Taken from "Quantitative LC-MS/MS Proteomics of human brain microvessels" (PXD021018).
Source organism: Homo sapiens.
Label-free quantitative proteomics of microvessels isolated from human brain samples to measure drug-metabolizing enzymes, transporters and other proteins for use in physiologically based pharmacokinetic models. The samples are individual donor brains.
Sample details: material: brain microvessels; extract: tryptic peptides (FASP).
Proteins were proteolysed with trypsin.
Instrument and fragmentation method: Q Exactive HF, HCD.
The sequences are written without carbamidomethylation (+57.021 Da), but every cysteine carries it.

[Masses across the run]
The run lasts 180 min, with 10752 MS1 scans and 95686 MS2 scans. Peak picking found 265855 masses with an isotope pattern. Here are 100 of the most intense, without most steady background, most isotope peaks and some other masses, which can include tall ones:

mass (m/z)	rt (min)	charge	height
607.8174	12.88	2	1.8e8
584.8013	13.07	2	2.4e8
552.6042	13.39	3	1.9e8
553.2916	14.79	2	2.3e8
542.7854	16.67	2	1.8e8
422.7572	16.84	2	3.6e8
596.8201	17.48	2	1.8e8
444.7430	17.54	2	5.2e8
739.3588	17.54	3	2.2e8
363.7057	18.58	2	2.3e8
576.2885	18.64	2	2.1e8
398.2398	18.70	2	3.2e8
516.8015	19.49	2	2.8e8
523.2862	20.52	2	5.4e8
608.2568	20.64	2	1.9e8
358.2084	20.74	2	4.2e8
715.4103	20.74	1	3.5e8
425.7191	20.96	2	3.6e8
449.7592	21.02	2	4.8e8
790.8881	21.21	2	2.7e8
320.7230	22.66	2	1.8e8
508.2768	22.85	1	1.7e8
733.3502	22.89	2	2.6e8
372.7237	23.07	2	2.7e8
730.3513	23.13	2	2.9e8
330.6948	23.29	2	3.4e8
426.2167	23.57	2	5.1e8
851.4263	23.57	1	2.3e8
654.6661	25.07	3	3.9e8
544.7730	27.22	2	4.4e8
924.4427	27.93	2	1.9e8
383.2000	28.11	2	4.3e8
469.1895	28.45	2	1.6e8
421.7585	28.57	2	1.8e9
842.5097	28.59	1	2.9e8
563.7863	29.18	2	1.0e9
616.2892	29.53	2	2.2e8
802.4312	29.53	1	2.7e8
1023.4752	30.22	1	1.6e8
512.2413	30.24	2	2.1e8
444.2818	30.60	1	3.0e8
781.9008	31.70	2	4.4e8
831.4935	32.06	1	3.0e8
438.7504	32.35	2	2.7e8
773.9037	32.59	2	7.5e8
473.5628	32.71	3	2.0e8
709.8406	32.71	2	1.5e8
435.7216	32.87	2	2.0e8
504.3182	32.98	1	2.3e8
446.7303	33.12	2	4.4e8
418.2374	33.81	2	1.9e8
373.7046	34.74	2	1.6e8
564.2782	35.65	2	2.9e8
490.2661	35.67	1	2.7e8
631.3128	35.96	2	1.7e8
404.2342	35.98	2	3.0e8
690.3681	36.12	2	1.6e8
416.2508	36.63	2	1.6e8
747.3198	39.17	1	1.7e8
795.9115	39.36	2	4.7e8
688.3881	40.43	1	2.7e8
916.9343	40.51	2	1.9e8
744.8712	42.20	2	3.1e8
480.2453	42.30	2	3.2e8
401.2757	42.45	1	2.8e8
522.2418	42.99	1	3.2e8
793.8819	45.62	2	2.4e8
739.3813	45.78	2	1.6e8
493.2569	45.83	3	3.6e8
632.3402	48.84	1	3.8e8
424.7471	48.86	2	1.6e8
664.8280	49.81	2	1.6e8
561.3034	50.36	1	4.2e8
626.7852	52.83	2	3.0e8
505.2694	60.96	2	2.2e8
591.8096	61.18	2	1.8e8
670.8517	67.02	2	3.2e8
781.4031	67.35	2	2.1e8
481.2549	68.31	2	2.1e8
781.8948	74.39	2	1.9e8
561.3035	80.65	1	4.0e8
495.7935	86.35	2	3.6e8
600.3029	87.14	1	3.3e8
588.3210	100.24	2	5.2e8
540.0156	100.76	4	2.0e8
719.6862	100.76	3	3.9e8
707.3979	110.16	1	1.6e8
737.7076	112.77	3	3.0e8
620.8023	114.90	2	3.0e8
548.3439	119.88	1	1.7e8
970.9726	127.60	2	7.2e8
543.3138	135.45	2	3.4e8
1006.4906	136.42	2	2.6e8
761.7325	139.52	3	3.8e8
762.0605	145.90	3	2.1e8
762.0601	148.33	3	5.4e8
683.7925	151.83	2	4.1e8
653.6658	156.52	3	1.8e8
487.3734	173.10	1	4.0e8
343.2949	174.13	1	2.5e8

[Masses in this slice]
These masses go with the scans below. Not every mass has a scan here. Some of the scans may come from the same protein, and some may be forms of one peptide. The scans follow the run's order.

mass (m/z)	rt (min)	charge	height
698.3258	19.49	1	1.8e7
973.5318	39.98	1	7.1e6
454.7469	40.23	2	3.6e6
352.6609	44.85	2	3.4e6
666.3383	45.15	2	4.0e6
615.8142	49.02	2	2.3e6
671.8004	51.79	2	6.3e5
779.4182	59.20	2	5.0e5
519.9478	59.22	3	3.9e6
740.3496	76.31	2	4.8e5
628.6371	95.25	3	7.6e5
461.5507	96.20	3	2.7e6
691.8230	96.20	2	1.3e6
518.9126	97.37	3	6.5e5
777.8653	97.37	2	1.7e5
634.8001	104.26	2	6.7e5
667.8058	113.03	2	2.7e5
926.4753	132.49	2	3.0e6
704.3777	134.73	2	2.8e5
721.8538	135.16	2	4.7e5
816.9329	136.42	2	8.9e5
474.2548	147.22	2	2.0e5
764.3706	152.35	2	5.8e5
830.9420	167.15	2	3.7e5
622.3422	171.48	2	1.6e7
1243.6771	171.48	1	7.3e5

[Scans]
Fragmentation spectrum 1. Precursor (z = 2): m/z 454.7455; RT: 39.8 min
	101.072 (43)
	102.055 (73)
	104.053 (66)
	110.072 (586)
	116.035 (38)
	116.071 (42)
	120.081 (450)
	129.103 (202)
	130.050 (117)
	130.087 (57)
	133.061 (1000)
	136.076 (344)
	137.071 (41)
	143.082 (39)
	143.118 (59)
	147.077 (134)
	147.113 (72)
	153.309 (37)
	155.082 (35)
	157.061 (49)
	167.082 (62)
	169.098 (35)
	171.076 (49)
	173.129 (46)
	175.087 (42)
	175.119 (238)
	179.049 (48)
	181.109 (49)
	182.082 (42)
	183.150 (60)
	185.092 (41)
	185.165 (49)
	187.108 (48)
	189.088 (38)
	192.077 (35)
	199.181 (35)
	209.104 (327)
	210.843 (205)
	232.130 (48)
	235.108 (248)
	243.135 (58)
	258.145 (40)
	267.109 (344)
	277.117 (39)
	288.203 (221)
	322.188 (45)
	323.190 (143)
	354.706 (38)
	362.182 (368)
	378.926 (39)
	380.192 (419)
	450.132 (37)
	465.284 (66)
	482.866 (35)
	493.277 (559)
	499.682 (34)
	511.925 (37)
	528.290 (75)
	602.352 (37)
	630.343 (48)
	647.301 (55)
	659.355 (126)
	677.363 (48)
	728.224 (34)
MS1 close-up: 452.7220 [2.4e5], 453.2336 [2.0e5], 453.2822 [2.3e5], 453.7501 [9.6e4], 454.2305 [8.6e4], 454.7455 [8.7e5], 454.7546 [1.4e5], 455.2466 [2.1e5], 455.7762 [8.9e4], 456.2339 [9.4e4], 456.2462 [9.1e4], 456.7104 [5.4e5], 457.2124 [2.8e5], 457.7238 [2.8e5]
Ions assigned:
102.055 → imm(E)
110.072 → imm(H)
116.035 → y1-NH3
133.061 → y1
167.082 → internal-PS-H2O
169.098 → internal-SV-H2O
185.092 → internal-PS
187.108 → internal-SV
232.130 → y2
243.135 → internal-EL
267.109 → b2
362.182 → b3-H2O
380.192 → b3
465.284 → a4
493.277 → b4
659.355 → b6-H2O
677.363 → b6
Call: HELLPSVN - 0.95
Protein: Serum paraoxonase/arylesterase 2 (PON2, Q15165)

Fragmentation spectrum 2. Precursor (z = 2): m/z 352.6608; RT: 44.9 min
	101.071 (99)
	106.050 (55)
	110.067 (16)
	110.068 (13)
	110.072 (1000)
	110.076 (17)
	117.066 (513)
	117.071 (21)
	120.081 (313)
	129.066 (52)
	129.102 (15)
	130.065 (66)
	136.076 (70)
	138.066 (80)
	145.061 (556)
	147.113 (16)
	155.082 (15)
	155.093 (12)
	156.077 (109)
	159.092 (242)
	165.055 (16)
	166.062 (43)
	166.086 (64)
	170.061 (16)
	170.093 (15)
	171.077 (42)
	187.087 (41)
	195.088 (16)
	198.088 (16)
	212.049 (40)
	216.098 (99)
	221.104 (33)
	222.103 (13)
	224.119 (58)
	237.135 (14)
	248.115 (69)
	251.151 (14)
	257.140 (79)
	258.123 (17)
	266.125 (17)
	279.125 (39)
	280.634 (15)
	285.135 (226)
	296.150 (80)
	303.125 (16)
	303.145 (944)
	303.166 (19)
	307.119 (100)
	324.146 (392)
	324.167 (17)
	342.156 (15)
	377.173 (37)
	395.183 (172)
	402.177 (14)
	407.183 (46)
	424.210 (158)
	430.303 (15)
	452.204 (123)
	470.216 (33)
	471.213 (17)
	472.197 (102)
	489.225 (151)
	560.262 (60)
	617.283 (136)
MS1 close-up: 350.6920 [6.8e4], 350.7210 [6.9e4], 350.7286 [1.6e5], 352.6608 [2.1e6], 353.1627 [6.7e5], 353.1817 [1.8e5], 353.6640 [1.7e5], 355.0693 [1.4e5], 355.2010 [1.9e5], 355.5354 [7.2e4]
Ions assigned:
117.066 → a2
145.061 → b2
198.088 → b3-H2O
216.098 → b3
280.634 → y5²⁺
471.213 → y4-H2O
472.197 → y4-NH3
489.225 → y4
560.262 → y5
617.283 → y6
Call: SGAPGCR - 0.80
Protein: Isoform 1 of Codanin-1 (CDAN1, Q8IWY9-1), if the peptide is right

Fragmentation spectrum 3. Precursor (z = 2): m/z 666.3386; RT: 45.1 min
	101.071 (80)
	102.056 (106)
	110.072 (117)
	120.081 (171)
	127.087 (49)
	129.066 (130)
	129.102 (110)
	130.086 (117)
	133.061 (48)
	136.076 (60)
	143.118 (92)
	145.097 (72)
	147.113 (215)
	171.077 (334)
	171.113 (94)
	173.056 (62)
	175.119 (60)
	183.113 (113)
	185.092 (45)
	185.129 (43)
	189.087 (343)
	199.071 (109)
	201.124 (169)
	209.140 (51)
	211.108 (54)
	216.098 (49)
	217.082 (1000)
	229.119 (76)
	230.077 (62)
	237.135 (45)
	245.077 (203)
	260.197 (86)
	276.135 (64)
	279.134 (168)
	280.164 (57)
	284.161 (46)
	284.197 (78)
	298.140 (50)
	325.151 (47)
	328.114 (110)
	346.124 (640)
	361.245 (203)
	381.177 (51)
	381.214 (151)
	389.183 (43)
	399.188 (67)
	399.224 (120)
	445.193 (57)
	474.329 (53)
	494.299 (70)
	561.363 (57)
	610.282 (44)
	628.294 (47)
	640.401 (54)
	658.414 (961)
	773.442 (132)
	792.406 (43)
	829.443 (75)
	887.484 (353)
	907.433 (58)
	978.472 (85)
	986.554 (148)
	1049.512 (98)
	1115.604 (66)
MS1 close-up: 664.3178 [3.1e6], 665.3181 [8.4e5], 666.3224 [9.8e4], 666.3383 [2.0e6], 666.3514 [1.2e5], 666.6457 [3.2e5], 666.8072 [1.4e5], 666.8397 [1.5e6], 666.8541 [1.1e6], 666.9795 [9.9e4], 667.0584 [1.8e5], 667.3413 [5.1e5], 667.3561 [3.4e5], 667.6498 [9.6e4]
Ions assigned:
102.056 → imm(E)
129.102 → y1-H2O
130.086 → y1-NH3
147.113 → y1
183.113 → internal-SL-H2O
185.092 → internal-PS
189.087 → a2
199.071 → b2-H2O
201.124 → internal-SL
211.108 → internal-EV-H2O
217.082 → b2
229.119 → internal-EV
230.077 → internal-ND
245.077 → internal-DE
260.197 → y2
328.114 → b3-H2O
346.124 → b3
361.245 → y3
399.224 → internal-PSLT
445.193 → b4
474.329 → y4
561.363 → y5
640.401 → y6-H2O
658.414 → y6
773.442 → y7
887.484 → y8
986.554 → y9
1115.604 → y10
Call: TDEVNDPSLTIK - 0.99
Protein: Cytochrome c oxidase subunit 2 (MT-CO2, P00403)

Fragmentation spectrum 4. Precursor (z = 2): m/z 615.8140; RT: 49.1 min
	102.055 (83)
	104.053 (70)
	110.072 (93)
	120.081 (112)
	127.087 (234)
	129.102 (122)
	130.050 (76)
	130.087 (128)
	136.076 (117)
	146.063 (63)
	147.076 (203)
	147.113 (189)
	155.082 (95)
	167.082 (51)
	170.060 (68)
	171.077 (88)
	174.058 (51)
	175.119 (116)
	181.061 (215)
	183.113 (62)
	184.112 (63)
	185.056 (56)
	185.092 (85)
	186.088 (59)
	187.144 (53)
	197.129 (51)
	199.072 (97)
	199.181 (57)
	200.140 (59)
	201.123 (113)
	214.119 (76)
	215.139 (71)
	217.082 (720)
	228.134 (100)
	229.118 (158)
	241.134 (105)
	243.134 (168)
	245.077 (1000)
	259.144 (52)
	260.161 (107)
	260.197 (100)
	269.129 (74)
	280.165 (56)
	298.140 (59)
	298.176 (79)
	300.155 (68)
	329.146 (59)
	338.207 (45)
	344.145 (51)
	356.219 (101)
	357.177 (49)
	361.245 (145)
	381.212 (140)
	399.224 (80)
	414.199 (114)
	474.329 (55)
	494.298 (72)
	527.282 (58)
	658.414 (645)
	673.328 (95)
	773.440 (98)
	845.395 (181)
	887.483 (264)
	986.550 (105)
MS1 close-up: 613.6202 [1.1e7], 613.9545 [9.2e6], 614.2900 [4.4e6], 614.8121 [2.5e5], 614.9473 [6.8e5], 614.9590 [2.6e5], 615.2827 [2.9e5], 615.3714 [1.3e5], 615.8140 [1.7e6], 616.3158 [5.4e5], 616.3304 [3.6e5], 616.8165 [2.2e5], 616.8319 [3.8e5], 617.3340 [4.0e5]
Relative to scan 3, the neutral mass is about 101.05 Da lighter. Shared peaks include scan 3's y1, y2, y3, y4, y6, y7, y8 and y9. Shifted by that mass: that scan's b3 to 245.077 (b2 here), b4 to 344.145 (b3 here).
Ions assigned:
102.055 → imm(E)
129.102 → y1-H2O
130.087 → y1-NH3
147.113 → y1
167.082 → internal-PS-H2O
183.113 → internal-SL-H2O
185.092 → internal-PS
187.144 → internal-LT-CO
197.129 → internal-LT-H2O
201.123 → internal-SL
214.119 → internal-VN
215.139 → internal-LT
217.082 → a2
229.118 → internal-EV
245.077 → b2
260.197 → y2
280.165 → internal-PSL-H2O
298.176 → internal-PSL
329.146 → internal-VND
344.145 → b3
361.245 → y3
399.224 → internal-PSLT
474.329 → y4
658.414 → y6
773.440 → y7
887.483 → y8
986.550 → y9
Call: DEVNDPSLTIK - 0.99
Protein: Cytochrome c oxidase subunit 2 (MT-CO2, P00403)

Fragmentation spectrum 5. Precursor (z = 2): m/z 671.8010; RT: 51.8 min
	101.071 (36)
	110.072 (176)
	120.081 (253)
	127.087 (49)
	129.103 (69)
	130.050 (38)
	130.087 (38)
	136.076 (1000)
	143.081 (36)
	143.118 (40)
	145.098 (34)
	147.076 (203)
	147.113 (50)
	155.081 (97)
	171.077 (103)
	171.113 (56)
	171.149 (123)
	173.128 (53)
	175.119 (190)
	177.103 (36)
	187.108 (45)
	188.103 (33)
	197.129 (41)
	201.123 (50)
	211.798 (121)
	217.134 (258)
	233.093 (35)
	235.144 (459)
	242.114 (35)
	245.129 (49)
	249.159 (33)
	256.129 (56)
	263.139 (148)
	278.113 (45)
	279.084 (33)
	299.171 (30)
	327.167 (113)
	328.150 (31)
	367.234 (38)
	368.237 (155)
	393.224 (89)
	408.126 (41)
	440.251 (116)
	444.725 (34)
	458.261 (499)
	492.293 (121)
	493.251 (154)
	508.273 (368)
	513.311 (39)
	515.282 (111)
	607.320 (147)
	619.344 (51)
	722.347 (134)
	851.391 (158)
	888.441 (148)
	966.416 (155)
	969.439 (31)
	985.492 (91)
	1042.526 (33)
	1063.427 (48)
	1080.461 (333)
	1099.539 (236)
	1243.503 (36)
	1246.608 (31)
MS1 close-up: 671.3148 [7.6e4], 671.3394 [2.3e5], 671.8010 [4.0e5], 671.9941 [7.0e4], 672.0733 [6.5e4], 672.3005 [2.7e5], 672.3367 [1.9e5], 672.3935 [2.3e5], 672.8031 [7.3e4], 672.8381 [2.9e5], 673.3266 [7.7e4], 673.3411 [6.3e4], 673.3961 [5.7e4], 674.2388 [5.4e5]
Ions assigned:
120.081 → imm(F)
136.076 → imm(Y)
175.119 → y1
235.144 → a2
245.129 → b2-H2O
263.139 → b2
278.113 → internal-YN
393.224 → y3
492.293 → y4
607.320 → y5
722.347 → y6
851.391 → y7
966.416 → y8
1063.427 → y9-NH3
1080.461 → y9
Call: VYNDEDDVFAR - 0.99
Protein: Deoxyribonuclease-1-like 1 (DNASE1L1, P49184)

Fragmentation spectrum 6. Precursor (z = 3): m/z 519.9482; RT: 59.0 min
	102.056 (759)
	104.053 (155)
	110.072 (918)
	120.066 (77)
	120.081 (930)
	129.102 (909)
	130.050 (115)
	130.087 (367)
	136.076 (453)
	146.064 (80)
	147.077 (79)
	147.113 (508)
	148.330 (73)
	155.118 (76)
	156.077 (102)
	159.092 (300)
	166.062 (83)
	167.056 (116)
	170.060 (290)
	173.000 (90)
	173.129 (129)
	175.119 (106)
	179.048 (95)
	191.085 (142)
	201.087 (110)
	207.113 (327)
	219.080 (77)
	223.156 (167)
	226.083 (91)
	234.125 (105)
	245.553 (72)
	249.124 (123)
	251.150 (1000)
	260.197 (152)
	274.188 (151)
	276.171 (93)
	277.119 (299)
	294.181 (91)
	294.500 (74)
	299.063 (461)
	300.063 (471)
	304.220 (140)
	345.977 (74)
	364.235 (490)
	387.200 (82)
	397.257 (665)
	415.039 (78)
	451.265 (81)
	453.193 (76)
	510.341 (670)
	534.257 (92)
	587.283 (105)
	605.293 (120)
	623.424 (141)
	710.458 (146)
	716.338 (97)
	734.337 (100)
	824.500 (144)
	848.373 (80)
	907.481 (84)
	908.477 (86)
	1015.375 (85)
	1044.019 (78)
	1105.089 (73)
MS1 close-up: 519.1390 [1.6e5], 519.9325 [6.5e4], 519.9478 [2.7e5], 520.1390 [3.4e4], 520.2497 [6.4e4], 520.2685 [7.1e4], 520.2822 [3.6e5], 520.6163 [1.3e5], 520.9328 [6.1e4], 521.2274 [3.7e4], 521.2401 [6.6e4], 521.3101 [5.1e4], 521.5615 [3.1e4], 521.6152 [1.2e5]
Ions assigned:
102.056 → imm(E)
110.072 → imm(H)
120.081 → imm(F)
129.102 → y1-H2O
130.087 → y1-NH3
147.113 → y1
260.197 → y2
276.171 → b2
364.235 → internal-LLH
387.200 → b3-H2O
397.257 → y3
451.265 → internal-SLLH
510.341 → y4
534.257 → b4
587.283 → b5-H2O
605.293 → b5
623.424 → y5
710.458 → y6
734.337 → b6
824.500 → y7
848.373 → b7
Call: KFEEAENSLLHLK - 0.99
Protein: Serum paraoxonase/arylesterase 2 (PON2, Q15165)

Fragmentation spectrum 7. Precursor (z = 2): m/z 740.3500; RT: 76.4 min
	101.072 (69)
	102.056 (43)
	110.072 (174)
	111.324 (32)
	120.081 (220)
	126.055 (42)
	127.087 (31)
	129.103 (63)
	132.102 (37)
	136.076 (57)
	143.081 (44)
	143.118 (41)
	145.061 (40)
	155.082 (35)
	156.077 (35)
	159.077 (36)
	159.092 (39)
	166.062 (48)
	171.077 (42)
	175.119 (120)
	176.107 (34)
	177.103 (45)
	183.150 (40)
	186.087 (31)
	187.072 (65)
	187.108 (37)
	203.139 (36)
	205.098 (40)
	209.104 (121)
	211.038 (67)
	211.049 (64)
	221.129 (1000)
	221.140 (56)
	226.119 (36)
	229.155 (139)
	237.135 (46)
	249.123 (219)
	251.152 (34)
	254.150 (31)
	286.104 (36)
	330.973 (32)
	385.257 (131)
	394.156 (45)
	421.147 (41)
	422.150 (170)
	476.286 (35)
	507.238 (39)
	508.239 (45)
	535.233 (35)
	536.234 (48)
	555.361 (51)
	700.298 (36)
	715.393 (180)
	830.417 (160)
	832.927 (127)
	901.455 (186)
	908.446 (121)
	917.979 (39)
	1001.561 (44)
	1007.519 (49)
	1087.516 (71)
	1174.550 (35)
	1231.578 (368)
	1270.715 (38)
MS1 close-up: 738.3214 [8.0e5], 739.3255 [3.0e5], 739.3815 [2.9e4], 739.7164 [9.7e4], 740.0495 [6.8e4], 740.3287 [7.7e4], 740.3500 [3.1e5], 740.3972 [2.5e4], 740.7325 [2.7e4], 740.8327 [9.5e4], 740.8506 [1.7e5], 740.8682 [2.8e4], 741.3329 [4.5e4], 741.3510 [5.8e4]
Ions assigned:
102.056 → imm(E)
120.081 → imm(F)
132.102 → y1
145.061 → internal-GS
159.077 → internal-GE-CO
177.103 → internal-FG-CO
187.072 → internal-GE
205.098 → internal-FG
221.129 → a2
229.155 → y2
249.123 → b2
385.257 → y3
507.238 → y9-NH3²⁺
555.361 → y5
715.393 → y6
830.417 → y7
901.455 → y8
1087.516 → y10
1174.550 → y11
1231.578 → y12
Call: TFGSGEADCGLRPL - 0.99
Protein: Prothrombin (F2, P00734)

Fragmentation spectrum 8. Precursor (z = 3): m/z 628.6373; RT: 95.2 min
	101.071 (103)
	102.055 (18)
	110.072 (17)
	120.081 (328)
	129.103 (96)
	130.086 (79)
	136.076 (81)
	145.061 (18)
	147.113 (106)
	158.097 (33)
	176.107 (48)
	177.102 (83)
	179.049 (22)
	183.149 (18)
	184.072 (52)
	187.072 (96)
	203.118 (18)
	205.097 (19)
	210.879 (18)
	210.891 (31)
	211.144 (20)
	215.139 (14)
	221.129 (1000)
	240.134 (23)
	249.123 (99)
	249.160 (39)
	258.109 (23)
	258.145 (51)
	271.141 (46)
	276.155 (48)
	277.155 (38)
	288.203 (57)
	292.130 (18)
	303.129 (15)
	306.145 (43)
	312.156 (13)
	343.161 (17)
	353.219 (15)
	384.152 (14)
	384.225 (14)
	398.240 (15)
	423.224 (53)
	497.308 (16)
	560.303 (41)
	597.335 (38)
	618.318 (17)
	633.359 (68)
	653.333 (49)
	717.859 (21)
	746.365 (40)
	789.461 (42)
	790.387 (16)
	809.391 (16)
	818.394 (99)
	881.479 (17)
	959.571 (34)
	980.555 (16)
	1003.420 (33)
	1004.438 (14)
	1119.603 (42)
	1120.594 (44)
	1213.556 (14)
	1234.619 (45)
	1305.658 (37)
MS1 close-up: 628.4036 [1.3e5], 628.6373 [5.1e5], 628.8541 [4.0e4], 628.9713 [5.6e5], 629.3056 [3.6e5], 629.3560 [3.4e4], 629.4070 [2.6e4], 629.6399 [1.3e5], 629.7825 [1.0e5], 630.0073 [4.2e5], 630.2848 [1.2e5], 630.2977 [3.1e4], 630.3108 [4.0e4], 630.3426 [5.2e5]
Compared with scan 7, the neutral mass is about 404.20 Da heavier. Recurring here: scan 7's b2. Shifted by that mass: that scan's y2 to 633.359 (y5 here), y3 to 789.461 (y6 here), y5 to 959.571 (y8 here), y6 to 1119.603 (y9 here), y7 to 1234.619 (y10 here).
Ions assigned:
102.055 → imm(E)
120.081 → imm(F)
129.103 → y1-H2O
130.086 → y1-NH3
145.061 → internal-GS
147.113 → y1
177.102 → internal-FG-CO
183.149 → internal-PL-CO
187.072 → internal-GE
205.097 → internal-FG
211.144 → internal-PL
221.129 → a2
249.123 → b2
258.109 → internal-GEA
258.145 → y2-H2O
276.155 → y2
292.130 → internal-FGS
306.145 → b3
423.224 → y3
560.303 → y9²⁺
633.359 → y5
653.333 → y11²⁺
717.859 → y12²⁺
746.365 → y13²⁺
789.461 → y6
809.391 → y15-H2O²⁺
818.394 → y15²⁺
959.571 → y8
1119.603 → y9
1234.619 → y10
1305.658 → y11
Call: TFGSGEADCGLRPLFEK - 0.99
Protein: Prothrombin (F2, P00734)

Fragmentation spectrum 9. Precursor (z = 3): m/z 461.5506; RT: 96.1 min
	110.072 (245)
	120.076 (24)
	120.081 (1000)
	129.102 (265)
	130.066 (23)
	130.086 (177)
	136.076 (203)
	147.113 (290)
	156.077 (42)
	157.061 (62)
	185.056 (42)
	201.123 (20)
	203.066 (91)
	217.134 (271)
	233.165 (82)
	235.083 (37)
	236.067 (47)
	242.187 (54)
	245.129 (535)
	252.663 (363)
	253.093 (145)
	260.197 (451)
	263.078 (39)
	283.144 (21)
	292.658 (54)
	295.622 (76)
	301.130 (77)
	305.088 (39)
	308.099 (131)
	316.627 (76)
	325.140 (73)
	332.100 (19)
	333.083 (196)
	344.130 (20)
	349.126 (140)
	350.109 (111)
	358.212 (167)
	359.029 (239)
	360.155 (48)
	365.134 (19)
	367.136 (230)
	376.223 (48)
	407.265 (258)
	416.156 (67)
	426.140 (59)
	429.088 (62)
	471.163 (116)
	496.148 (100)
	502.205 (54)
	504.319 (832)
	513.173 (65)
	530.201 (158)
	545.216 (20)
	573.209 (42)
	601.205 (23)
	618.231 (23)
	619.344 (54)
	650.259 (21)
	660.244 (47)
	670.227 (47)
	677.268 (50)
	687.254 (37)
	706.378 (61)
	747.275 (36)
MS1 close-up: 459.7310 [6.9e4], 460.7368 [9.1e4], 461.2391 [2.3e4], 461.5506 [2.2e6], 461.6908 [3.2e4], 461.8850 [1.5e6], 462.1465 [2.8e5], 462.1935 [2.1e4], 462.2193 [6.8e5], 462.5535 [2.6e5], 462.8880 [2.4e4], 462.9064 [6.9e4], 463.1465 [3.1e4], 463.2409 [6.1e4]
Ions assigned:
110.072 → imm(H)
120.081 → imm(F)
129.102 → y1-H2O
130.086 → y1-NH3
136.076 → imm(Y)
147.113 → y1
185.056 → internal-SD-H2O
203.066 → internal-SD
217.134 → internal-PF-CO
242.187 → y2-H2O
245.129 → internal-PF
252.663 → y4²⁺
253.093 → internal-DH
260.197 → y2
301.130 → internal-HY
349.126 → b3-H2O
350.109 → b3-NH3
358.212 → internal-PFL
360.155 → internal-DPF
367.136 → b3
407.265 → y3
416.156 → internal-DHY
502.205 → a4
504.319 → y4
513.173 → b4-NH3
530.201 → b4
619.344 → y5
660.244 → b5-NH3
677.268 → b5
706.378 → y6
747.275 → b6-NH3
Call: NDHYFSDPFLK - 0.99
Protein: Serum paraoxonase/arylesterase 2 (PON2, Q15165)

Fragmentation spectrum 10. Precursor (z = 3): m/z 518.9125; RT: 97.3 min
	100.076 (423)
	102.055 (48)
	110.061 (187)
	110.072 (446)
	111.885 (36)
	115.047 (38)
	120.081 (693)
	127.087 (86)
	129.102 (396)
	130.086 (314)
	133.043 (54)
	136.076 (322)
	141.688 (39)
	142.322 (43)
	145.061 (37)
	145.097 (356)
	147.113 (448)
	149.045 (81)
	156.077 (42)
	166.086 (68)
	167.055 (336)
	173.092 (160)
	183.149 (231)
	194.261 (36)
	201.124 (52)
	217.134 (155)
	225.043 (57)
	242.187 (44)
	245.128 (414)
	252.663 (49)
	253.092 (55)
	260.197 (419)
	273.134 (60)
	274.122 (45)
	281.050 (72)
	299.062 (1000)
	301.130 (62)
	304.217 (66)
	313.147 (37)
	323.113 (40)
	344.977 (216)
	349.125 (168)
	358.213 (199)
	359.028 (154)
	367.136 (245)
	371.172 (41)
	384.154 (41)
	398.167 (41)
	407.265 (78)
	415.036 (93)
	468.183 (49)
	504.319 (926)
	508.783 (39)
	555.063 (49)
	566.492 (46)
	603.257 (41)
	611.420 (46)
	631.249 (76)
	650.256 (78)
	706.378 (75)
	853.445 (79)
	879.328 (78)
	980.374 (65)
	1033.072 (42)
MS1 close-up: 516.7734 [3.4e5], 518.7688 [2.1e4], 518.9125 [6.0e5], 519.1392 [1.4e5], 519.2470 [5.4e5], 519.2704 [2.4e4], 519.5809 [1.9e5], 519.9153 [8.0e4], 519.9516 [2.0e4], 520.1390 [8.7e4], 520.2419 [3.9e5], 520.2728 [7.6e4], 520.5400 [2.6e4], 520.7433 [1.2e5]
Against scan 9, this peptide measures about 172.09 Da heavier. The peaks in common include scan 9's y1, y2, y3, y4, y4²⁺ and y6.
Ions assigned:
110.072 → imm(H)
120.081 → imm(F)
129.102 → y1-H2O
130.086 → y1-NH3
136.076 → imm(Y)
145.097 → a2
147.113 → y1
173.092 → b2
217.134 → internal-PF-CO
242.187 → y2-H2O
245.128 → internal-PF
252.663 → y4²⁺
253.092 → internal-DH
260.197 → y2
273.134 → internal-HY-CO
301.130 → internal-HY
358.213 → internal-PFL
367.136 → internal-NDH
384.154 → b4-H2O
407.265 → y3
468.183 → internal-TNDH
504.319 → y4
706.378 → y6
853.445 → y7
Call: ATNDHYFSDPFLK - 0.99
Protein: Serum paraoxonase/arylesterase 2 (PON2, Q15165)

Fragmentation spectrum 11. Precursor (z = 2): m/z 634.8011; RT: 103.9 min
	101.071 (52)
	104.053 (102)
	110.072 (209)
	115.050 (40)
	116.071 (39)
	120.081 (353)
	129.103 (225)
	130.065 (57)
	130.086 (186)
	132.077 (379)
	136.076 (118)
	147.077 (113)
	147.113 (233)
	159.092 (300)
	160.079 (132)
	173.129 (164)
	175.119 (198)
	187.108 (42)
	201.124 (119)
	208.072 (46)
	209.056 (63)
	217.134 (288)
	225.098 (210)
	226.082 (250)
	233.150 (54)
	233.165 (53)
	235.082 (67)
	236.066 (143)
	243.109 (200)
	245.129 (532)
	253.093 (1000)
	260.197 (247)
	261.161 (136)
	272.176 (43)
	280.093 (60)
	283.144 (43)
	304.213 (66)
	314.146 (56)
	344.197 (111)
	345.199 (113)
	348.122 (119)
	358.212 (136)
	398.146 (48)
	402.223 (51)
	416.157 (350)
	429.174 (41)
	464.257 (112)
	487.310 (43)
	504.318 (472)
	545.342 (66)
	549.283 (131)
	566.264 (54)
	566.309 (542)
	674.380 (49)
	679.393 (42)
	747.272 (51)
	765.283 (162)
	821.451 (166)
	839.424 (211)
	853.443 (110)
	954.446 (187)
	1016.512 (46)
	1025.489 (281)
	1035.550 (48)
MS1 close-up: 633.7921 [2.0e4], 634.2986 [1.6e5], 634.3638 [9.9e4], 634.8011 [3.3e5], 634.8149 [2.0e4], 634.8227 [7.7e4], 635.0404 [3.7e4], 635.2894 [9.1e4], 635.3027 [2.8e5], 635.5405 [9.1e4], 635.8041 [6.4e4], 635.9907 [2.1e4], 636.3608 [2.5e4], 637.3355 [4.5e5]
Against scan 9, the neutral mass is about 114.04 Da lighter. Recurring here: scan 9's y1, y2 and y4. Shifted by that mass: that scan's b3 to 253.093 (b2 here), b4 to 416.157 (b3 here).
Ions assigned:
110.072 → imm(H)
120.081 → imm(F)
129.103 → y1-H2O
130.086 → y1-NH3
136.076 → imm(Y)
147.113 → y1
225.098 → a2
235.082 → b2-H2O
253.093 → b2
260.197 → y2
358.212 → internal-PFL
398.146 → b3-H2O
416.157 → b3
504.318 → y4
747.272 → b6-H2O
765.283 → b6
853.443 → y7
1016.512 → y8
Call: DHYFSDPFLK - 0.99
Protein: Serum paraoxonase/arylesterase 2 (PON2, Q15165)

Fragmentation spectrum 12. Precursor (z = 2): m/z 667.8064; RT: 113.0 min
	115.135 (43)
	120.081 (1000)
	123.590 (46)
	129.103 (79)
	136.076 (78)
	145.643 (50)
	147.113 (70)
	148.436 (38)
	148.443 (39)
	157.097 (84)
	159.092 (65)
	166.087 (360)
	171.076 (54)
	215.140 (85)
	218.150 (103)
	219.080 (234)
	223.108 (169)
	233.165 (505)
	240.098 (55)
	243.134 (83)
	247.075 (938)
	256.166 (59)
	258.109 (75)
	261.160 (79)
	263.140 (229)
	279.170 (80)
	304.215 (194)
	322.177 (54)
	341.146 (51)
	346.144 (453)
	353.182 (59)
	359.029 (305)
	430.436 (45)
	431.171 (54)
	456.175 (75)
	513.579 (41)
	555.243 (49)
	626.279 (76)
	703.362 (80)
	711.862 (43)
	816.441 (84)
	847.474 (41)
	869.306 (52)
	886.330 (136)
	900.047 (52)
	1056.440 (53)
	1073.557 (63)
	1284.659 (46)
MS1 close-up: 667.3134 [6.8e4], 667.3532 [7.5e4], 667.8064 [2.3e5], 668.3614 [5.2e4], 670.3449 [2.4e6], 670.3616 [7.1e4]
Ions assigned:
120.081 → imm(F)
129.103 → a2
157.097 → b2
166.087 → y1
261.160 → y2-H2O
279.170 → y2
341.146 → internal-PNE
431.171 → b4
456.175 → internal-PNED
555.243 → internal-PNEDV
626.279 → internal-PNEDVA
869.306 → b8-NH3
886.330 → b8
1056.440 → b10
Call: VGCNPNEDVAIF - 0.85
Protein: Brefeldin A-inhibited guanine nucleotide-exchange protein 1 (ARFGEF1, Q9Y6D6) (or a close relative)

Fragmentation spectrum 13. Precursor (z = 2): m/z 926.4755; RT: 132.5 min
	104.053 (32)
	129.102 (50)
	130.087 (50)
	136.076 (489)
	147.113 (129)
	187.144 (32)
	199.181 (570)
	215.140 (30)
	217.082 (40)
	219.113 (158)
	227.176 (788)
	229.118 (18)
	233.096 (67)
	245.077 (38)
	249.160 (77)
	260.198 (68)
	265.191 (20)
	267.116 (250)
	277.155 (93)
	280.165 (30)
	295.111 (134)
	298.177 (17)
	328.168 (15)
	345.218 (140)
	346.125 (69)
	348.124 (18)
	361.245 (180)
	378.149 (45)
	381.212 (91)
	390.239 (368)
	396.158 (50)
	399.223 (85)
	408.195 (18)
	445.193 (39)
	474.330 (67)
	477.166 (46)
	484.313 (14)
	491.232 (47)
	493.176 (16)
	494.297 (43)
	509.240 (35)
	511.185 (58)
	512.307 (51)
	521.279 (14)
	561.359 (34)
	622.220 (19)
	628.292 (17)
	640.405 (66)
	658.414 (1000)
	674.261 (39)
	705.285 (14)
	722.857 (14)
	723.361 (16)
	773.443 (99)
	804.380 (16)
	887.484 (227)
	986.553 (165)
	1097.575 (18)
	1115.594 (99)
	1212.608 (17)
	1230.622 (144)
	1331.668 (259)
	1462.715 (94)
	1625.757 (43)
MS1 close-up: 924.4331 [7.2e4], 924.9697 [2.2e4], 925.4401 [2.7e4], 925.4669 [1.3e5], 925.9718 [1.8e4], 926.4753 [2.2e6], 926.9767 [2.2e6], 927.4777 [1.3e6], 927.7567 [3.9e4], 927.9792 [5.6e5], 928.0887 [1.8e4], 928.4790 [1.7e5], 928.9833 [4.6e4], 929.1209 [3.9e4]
Relative to scan 3, the neutral mass is about 520.27 Da heavier. Shared peaks include scan 3's y3, y4, y5, y6, y7, y8, y9 and y10.
Ions assigned:
104.053 → imm(M)
129.102 → y1-H2O
130.087 → y1-NH3
136.076 → imm(Y)
147.113 → y1
187.144 → internal-LT-CO
199.181 → a2
215.140 → internal-LT
217.082 → internal-TD
227.176 → b2
229.118 → internal-EV
233.096 → internal-MT
245.077 → internal-DE
249.160 → internal-LY-CO
260.198 → y2
267.116 → internal-YM-CO
277.155 → internal-LY
280.165 → internal-PSL-H2O
295.111 → internal-YM
298.177 → internal-PSL
346.125 → internal-TDE
348.124 → internal-MTD
361.245 → y3
378.149 → internal-YMT-H2O
390.239 → b3
396.158 → internal-YMT
399.223 → internal-PSLT
408.195 → internal-LYM
445.193 → internal-TDEV
474.330 → y4
477.166 → internal-MTDE
509.240 → internal-LYMT
511.185 → internal-YMTD
512.307 → internal-PSLTI
521.279 → b4
561.359 → y5
640.405 → y6-H2O
658.414 → y6
722.857 → y13-H2O²⁺
723.361 → y13-H2O²⁺+i
773.443 → y7
804.380 → y14-H2O²⁺
887.484 → y8
986.553 → y9
1097.575 → y10-H2O
1115.594 → y10
1212.608 → y11-H2O
1230.622 → y11
1331.668 → y12
1462.715 → y13
Call: ILYMTDEVNDPSLTIK - 0.99
Protein: Cytochrome c oxidase subunit 2 (MT-CO2, P00403)

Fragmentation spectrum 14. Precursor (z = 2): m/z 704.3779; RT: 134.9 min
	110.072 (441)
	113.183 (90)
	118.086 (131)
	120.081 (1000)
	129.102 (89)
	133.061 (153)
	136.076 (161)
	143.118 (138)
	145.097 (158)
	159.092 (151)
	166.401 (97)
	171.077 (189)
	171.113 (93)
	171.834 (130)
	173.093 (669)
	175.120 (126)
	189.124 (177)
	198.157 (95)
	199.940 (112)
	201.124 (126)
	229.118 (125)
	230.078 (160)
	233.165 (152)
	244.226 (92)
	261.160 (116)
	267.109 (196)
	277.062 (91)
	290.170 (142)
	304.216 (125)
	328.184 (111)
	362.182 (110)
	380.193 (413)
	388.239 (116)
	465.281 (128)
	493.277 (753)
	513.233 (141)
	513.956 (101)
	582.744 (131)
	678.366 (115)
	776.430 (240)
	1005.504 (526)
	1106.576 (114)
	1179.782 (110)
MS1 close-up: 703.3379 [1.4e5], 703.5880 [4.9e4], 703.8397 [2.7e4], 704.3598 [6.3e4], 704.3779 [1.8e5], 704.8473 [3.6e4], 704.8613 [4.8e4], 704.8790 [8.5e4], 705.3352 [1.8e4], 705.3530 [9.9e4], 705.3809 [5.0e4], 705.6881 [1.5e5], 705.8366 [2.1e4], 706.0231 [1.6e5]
Against scan 1, the neutral mass is about 499.26 Da heavier. Shared peaks include scan 1's b2, b3 and b4.
Ions assigned:
110.072 → imm(H)
118.086 → y1
171.113 → y2-H2O
189.124 → y2
267.109 → b2
290.170 → y3
362.182 → b3-H2O
380.193 → b3
465.281 → a4
493.277 → b4
513.233 → internal-PSVND
776.430 → b7
1005.504 → b9
Call: HELLPSVNDITAV - 0.99
Protein: Serum paraoxonase/arylesterase 2 (PON2, Q15165)

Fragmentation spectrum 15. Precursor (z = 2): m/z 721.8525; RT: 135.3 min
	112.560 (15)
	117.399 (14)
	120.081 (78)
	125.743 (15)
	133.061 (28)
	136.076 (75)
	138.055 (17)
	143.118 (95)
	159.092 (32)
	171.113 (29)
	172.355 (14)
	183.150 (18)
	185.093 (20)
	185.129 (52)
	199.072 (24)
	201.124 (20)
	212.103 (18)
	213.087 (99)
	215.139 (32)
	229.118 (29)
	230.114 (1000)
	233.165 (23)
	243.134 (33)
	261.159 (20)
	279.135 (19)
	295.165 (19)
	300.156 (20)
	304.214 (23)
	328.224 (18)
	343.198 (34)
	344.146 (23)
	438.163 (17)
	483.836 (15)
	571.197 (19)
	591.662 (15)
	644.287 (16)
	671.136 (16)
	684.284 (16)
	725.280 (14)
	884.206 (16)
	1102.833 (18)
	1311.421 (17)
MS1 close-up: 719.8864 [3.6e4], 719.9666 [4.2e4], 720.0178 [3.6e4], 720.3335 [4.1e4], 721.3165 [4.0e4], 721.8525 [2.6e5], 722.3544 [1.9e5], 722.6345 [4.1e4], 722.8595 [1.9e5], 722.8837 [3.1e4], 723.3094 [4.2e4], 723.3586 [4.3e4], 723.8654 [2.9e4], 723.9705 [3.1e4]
Ions assigned:
133.061 → y1
143.118 → a2
171.113 → b2
201.124 → internal-DI-CO
212.103 → y2-H2O
213.087 → y2-NH3
215.139 → internal-IE-CO
229.118 → internal-DI
230.114 → y2
243.134 → internal-IE
300.156 → b3
343.198 → y3
344.146 → internal-DID
644.287 → b7
Call: GIEAGSEDIDILPN - 0.75
Protein: Serum paraoxonase/arylesterase 2 (PON2, Q15165), if the peptide is right

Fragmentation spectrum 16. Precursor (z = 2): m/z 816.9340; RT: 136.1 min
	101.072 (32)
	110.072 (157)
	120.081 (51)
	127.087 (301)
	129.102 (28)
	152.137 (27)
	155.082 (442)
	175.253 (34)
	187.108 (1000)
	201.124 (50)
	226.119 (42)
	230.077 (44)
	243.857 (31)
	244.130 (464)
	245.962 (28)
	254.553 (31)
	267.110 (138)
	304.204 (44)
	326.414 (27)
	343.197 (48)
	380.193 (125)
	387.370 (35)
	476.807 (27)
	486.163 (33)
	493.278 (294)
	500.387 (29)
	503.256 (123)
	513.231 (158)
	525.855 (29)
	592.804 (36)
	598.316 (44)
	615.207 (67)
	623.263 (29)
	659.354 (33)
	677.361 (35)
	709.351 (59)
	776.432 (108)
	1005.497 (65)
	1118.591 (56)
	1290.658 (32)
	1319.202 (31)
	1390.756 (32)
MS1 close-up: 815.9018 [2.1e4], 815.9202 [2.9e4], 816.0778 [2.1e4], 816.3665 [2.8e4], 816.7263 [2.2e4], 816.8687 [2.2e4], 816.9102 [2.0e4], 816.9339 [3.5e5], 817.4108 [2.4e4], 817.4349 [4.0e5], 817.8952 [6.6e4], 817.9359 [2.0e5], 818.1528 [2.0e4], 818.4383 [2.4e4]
Relative to scan 14, this peptide measures about 225.11 Da heavier. The peaks in common include that scan's b2, b3, b4, b7 and b9. Moved by the same mass: that scan's y1 to 343.197 (y4 here).
Ions assigned:
110.072 → imm(H)
127.087 → internal-GP-CO
155.082 → internal-GP
187.108 → y2
226.119 → y3-H2O
230.077 → internal-ND
244.130 → y3
267.110 → b2
343.197 → y4
380.193 → b3
493.278 → b4
503.256 → b9²⁺
513.231 → internal-PSVND
659.354 → b6-H2O
677.361 → b6
776.432 → b7
1005.497 → b9
1118.591 → b10
1290.658 → b12
Call: HELLPSVNDITAVGPA - 0.99
Protein: Serum paraoxonase/arylesterase 2 (PON2, Q15165)

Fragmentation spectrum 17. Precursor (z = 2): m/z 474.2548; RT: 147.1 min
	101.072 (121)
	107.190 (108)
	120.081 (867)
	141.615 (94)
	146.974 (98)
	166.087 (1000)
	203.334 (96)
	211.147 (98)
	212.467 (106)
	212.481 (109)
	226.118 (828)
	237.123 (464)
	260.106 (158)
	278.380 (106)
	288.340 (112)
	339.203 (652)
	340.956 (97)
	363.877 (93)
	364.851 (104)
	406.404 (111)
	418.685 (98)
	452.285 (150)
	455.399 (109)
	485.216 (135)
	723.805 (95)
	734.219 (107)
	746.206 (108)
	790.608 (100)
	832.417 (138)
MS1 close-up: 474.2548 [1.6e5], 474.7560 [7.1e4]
Ions assigned:
101.072 → imm(Q)
120.081 → imm(F)
166.087 → y1
226.118 → internal-PQ
237.123 → y2
260.106 → b2
339.203 → internal-PQI
452.285 → internal-PQII
485.216 → b4
Call: CVPQIIAF - 0.98
Protein: E3 UFM1-protein ligase 1 (UFL1, O94874)

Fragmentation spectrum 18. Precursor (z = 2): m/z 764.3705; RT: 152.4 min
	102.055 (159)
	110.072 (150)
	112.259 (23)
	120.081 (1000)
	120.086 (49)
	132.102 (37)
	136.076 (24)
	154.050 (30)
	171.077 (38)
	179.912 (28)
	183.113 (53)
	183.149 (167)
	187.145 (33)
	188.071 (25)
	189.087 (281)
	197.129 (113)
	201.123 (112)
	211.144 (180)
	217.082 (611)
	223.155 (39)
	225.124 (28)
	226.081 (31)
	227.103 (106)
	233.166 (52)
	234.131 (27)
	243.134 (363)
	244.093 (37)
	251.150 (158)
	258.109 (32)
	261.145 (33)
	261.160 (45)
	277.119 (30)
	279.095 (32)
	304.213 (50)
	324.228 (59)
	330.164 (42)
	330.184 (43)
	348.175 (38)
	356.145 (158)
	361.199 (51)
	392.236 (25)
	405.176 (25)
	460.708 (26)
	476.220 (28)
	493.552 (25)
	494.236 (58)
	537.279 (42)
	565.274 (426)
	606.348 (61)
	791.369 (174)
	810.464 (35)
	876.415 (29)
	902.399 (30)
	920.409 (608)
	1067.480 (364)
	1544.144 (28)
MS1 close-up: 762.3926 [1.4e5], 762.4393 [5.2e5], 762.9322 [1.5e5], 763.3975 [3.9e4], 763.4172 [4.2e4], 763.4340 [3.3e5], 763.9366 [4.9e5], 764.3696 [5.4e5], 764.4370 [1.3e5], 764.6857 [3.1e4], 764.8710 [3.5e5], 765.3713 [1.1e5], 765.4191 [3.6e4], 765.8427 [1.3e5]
Ions assigned:
102.055 → imm(E)
110.072 → imm(H)
120.081 → imm(F)
132.102 → y1
183.113 → internal-IS-H2O
189.087 → internal-SE-CO
201.123 → internal-IS
217.082 → internal-SE
223.155 → a2
227.103 → internal-PE
233.166 → internal-FI-CO
243.134 → y2-H2O
244.093 → internal-QD
251.150 → b2
261.145 → y2
261.160 → internal-FI
277.119 → internal-EF
330.164 → y3-H2O
348.175 → y3
356.145 → internal-PEE
361.199 → b3-H2O
460.708 → b8²⁺
494.236 → b4
537.279 → a5
565.274 → b5
791.369 → b7
902.399 → b8-H2O
920.409 → b8
1067.480 → b9
Call: HIQDAPEEFISEL - 0.99
Protein: E3 UFM1-protein ligase 1 (UFL1, O94874)

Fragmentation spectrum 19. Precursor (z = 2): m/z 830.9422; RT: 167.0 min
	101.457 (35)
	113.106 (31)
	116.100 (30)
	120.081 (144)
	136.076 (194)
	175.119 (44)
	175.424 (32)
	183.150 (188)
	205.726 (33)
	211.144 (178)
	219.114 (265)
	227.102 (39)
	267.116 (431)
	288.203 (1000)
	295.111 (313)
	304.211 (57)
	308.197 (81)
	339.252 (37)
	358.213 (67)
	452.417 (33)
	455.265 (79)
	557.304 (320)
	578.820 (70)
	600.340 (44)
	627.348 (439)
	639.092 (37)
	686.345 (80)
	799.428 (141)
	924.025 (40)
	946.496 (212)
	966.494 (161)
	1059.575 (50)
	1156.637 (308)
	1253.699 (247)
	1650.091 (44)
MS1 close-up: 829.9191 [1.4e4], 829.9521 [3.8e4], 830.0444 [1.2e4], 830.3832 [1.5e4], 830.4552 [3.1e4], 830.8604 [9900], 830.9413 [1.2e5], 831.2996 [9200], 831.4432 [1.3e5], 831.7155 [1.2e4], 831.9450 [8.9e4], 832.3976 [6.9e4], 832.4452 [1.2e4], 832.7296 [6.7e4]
Ions assigned:
120.081 → imm(F)
136.076 → imm(Y)
175.119 → y1
183.150 → internal-LP-CO
211.144 → internal-LP
227.102 → internal-EP
267.116 → a2
288.203 → y2
295.111 → b2
308.197 → internal-LPP
358.213 → internal-PLF
455.265 → internal-PPLF
557.304 → y5
578.820 → y10²⁺
600.340 → internal-PLFLE
627.348 → y11²⁺
686.345 → y6
799.428 → y7
946.496 → y8
1059.575 → y9
1156.637 → y10
1253.699 → y11
Call: YMLPPLFLEPGDLR - 0.99
Protein: Cytochrome c oxidase subunit 2 (MT-CO2, P00403)

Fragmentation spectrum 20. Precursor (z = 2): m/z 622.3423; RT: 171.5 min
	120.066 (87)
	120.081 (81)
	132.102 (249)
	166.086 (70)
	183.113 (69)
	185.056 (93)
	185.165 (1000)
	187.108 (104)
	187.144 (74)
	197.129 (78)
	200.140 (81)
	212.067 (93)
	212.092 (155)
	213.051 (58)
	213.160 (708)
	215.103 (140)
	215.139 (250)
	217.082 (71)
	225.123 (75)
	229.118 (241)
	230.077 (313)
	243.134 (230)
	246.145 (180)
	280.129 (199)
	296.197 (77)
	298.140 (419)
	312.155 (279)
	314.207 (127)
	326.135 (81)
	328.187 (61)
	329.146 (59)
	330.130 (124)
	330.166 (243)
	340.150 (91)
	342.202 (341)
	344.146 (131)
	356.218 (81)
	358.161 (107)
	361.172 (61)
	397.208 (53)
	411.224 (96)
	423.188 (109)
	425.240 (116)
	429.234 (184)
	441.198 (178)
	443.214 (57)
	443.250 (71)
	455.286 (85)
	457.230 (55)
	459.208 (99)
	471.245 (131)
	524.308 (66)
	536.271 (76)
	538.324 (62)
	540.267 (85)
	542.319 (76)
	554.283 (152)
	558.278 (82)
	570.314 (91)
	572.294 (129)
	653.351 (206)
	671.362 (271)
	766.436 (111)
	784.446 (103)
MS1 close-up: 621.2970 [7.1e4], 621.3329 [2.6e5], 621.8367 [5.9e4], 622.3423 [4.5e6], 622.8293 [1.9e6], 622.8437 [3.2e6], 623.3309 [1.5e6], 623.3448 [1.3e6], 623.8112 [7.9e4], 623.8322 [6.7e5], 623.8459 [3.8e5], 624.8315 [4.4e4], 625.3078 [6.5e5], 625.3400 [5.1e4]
Ions assigned:
132.102 → y1
185.165 → a2
187.108 → internal-VD-CO
187.144 → internal-TL-CO
197.129 → internal-TL-H2O
213.160 → b2
215.103 → internal-VD
215.139 → internal-TL
217.082 → internal-DT
225.123 → internal-LE-H2O
229.118 → y2-NH3
230.077 → internal-DN
243.134 → internal-LE
246.145 → y2
312.155 → internal-LDT-H2O
314.207 → a3
328.187 → internal-LVD
329.146 → internal-VDN
330.166 → internal-LDT
340.150 → internal-ELD-H2O
342.202 → b3
344.146 → y3-NH3
356.218 → internal-LEL
358.161 → internal-ELD
361.172 → y3
429.234 → internal-DTLV
443.214 → y4-NH3
443.250 → internal-LDTL
455.286 → b4
459.208 → internal-ELDT
471.245 → internal-LELD
542.319 → a5
570.314 → b5
653.351 → b6-H2O
671.362 → b6
766.436 → b7-H2O
784.446 → b7
Call: VLELDTLVDNL - 0.99
Protein: Serum paraoxonase/arylesterase 2 (PON2, Q15165)

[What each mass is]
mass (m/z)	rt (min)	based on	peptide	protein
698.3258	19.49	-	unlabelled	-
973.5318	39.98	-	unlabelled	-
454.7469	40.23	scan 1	HELLPSVN	PON2
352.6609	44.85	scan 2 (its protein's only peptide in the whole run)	SGAPGCR (uncertain)	CDAN1, if the peptide is right (rests on one peptide)
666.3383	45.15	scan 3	TDEVNDPSLTIK	MT-CO2
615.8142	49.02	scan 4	DEVNDPSLTIK	MT-CO2
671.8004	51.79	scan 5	VYNDEDDVFAR	DNASE1L1
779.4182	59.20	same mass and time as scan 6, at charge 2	KFEEAENSLLHLK	PON2
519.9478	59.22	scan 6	KFEEAENSLLHLK	PON2
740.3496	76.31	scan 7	TFGSGEADCGLRPL	F2
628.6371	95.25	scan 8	TFGSGEADCGLRPLFEK	F2
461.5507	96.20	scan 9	NDHYFSDPFLK	PON2
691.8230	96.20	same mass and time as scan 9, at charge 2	NDHYFSDPFLK	PON2
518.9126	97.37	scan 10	ATNDHYFSDPFLK	PON2
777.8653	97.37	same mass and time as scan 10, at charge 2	ATNDHYFSDPFLK	PON2
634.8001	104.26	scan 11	DHYFSDPFLK	PON2
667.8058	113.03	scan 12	VGCNPNEDVAIF	ARFGEF1 (or a close relative)
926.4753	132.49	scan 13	ILYMTDEVNDPSLTIK	MT-CO2
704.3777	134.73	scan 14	HELLPSVNDITAV	PON2
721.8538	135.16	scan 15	GIEAGSEDIDILPN (uncertain)	PON2, if the peptide is right
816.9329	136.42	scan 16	HELLPSVNDITAVGPA	PON2
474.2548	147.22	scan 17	CVPQIIAF	UFL1
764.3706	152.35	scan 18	HIQDAPEEFISEL	UFL1
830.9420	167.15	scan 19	YMLPPLFLEPGDLR	MT-CO2
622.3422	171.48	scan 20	VLELDTLVDNL	PON2
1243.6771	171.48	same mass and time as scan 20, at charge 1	VLELDTLVDNL	PON2

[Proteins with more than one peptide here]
- Scans 1, 6, 9, 10, 11, 14, 16 and 20: 8 peptides of Serum paraoxonase/arylesterase 2 (PON2, Q15165). These scans cover residues 144-156, 160-175, 179-191 and 260-270 of its 354 residues. Scan 15 may belong here too.
- Scans 3, 4, 13 and 19: 4 peptides of Cytochrome c oxidase subunit 2 (MT-CO2, P00403). These scans cover residues 83-98 and 121-134 of its 227 residues.
- Scans 7 and 8: 2 peptides of Prothrombin (F2, P00734). These scans cover residues 328-344 of its 622 residues.
- Scans 17 and 18: 2 peptides of E3 UFM1-protein ligase 1 (UFL1, O94874). These scans cover residues 489-501 and 708-715 of its 794 residues.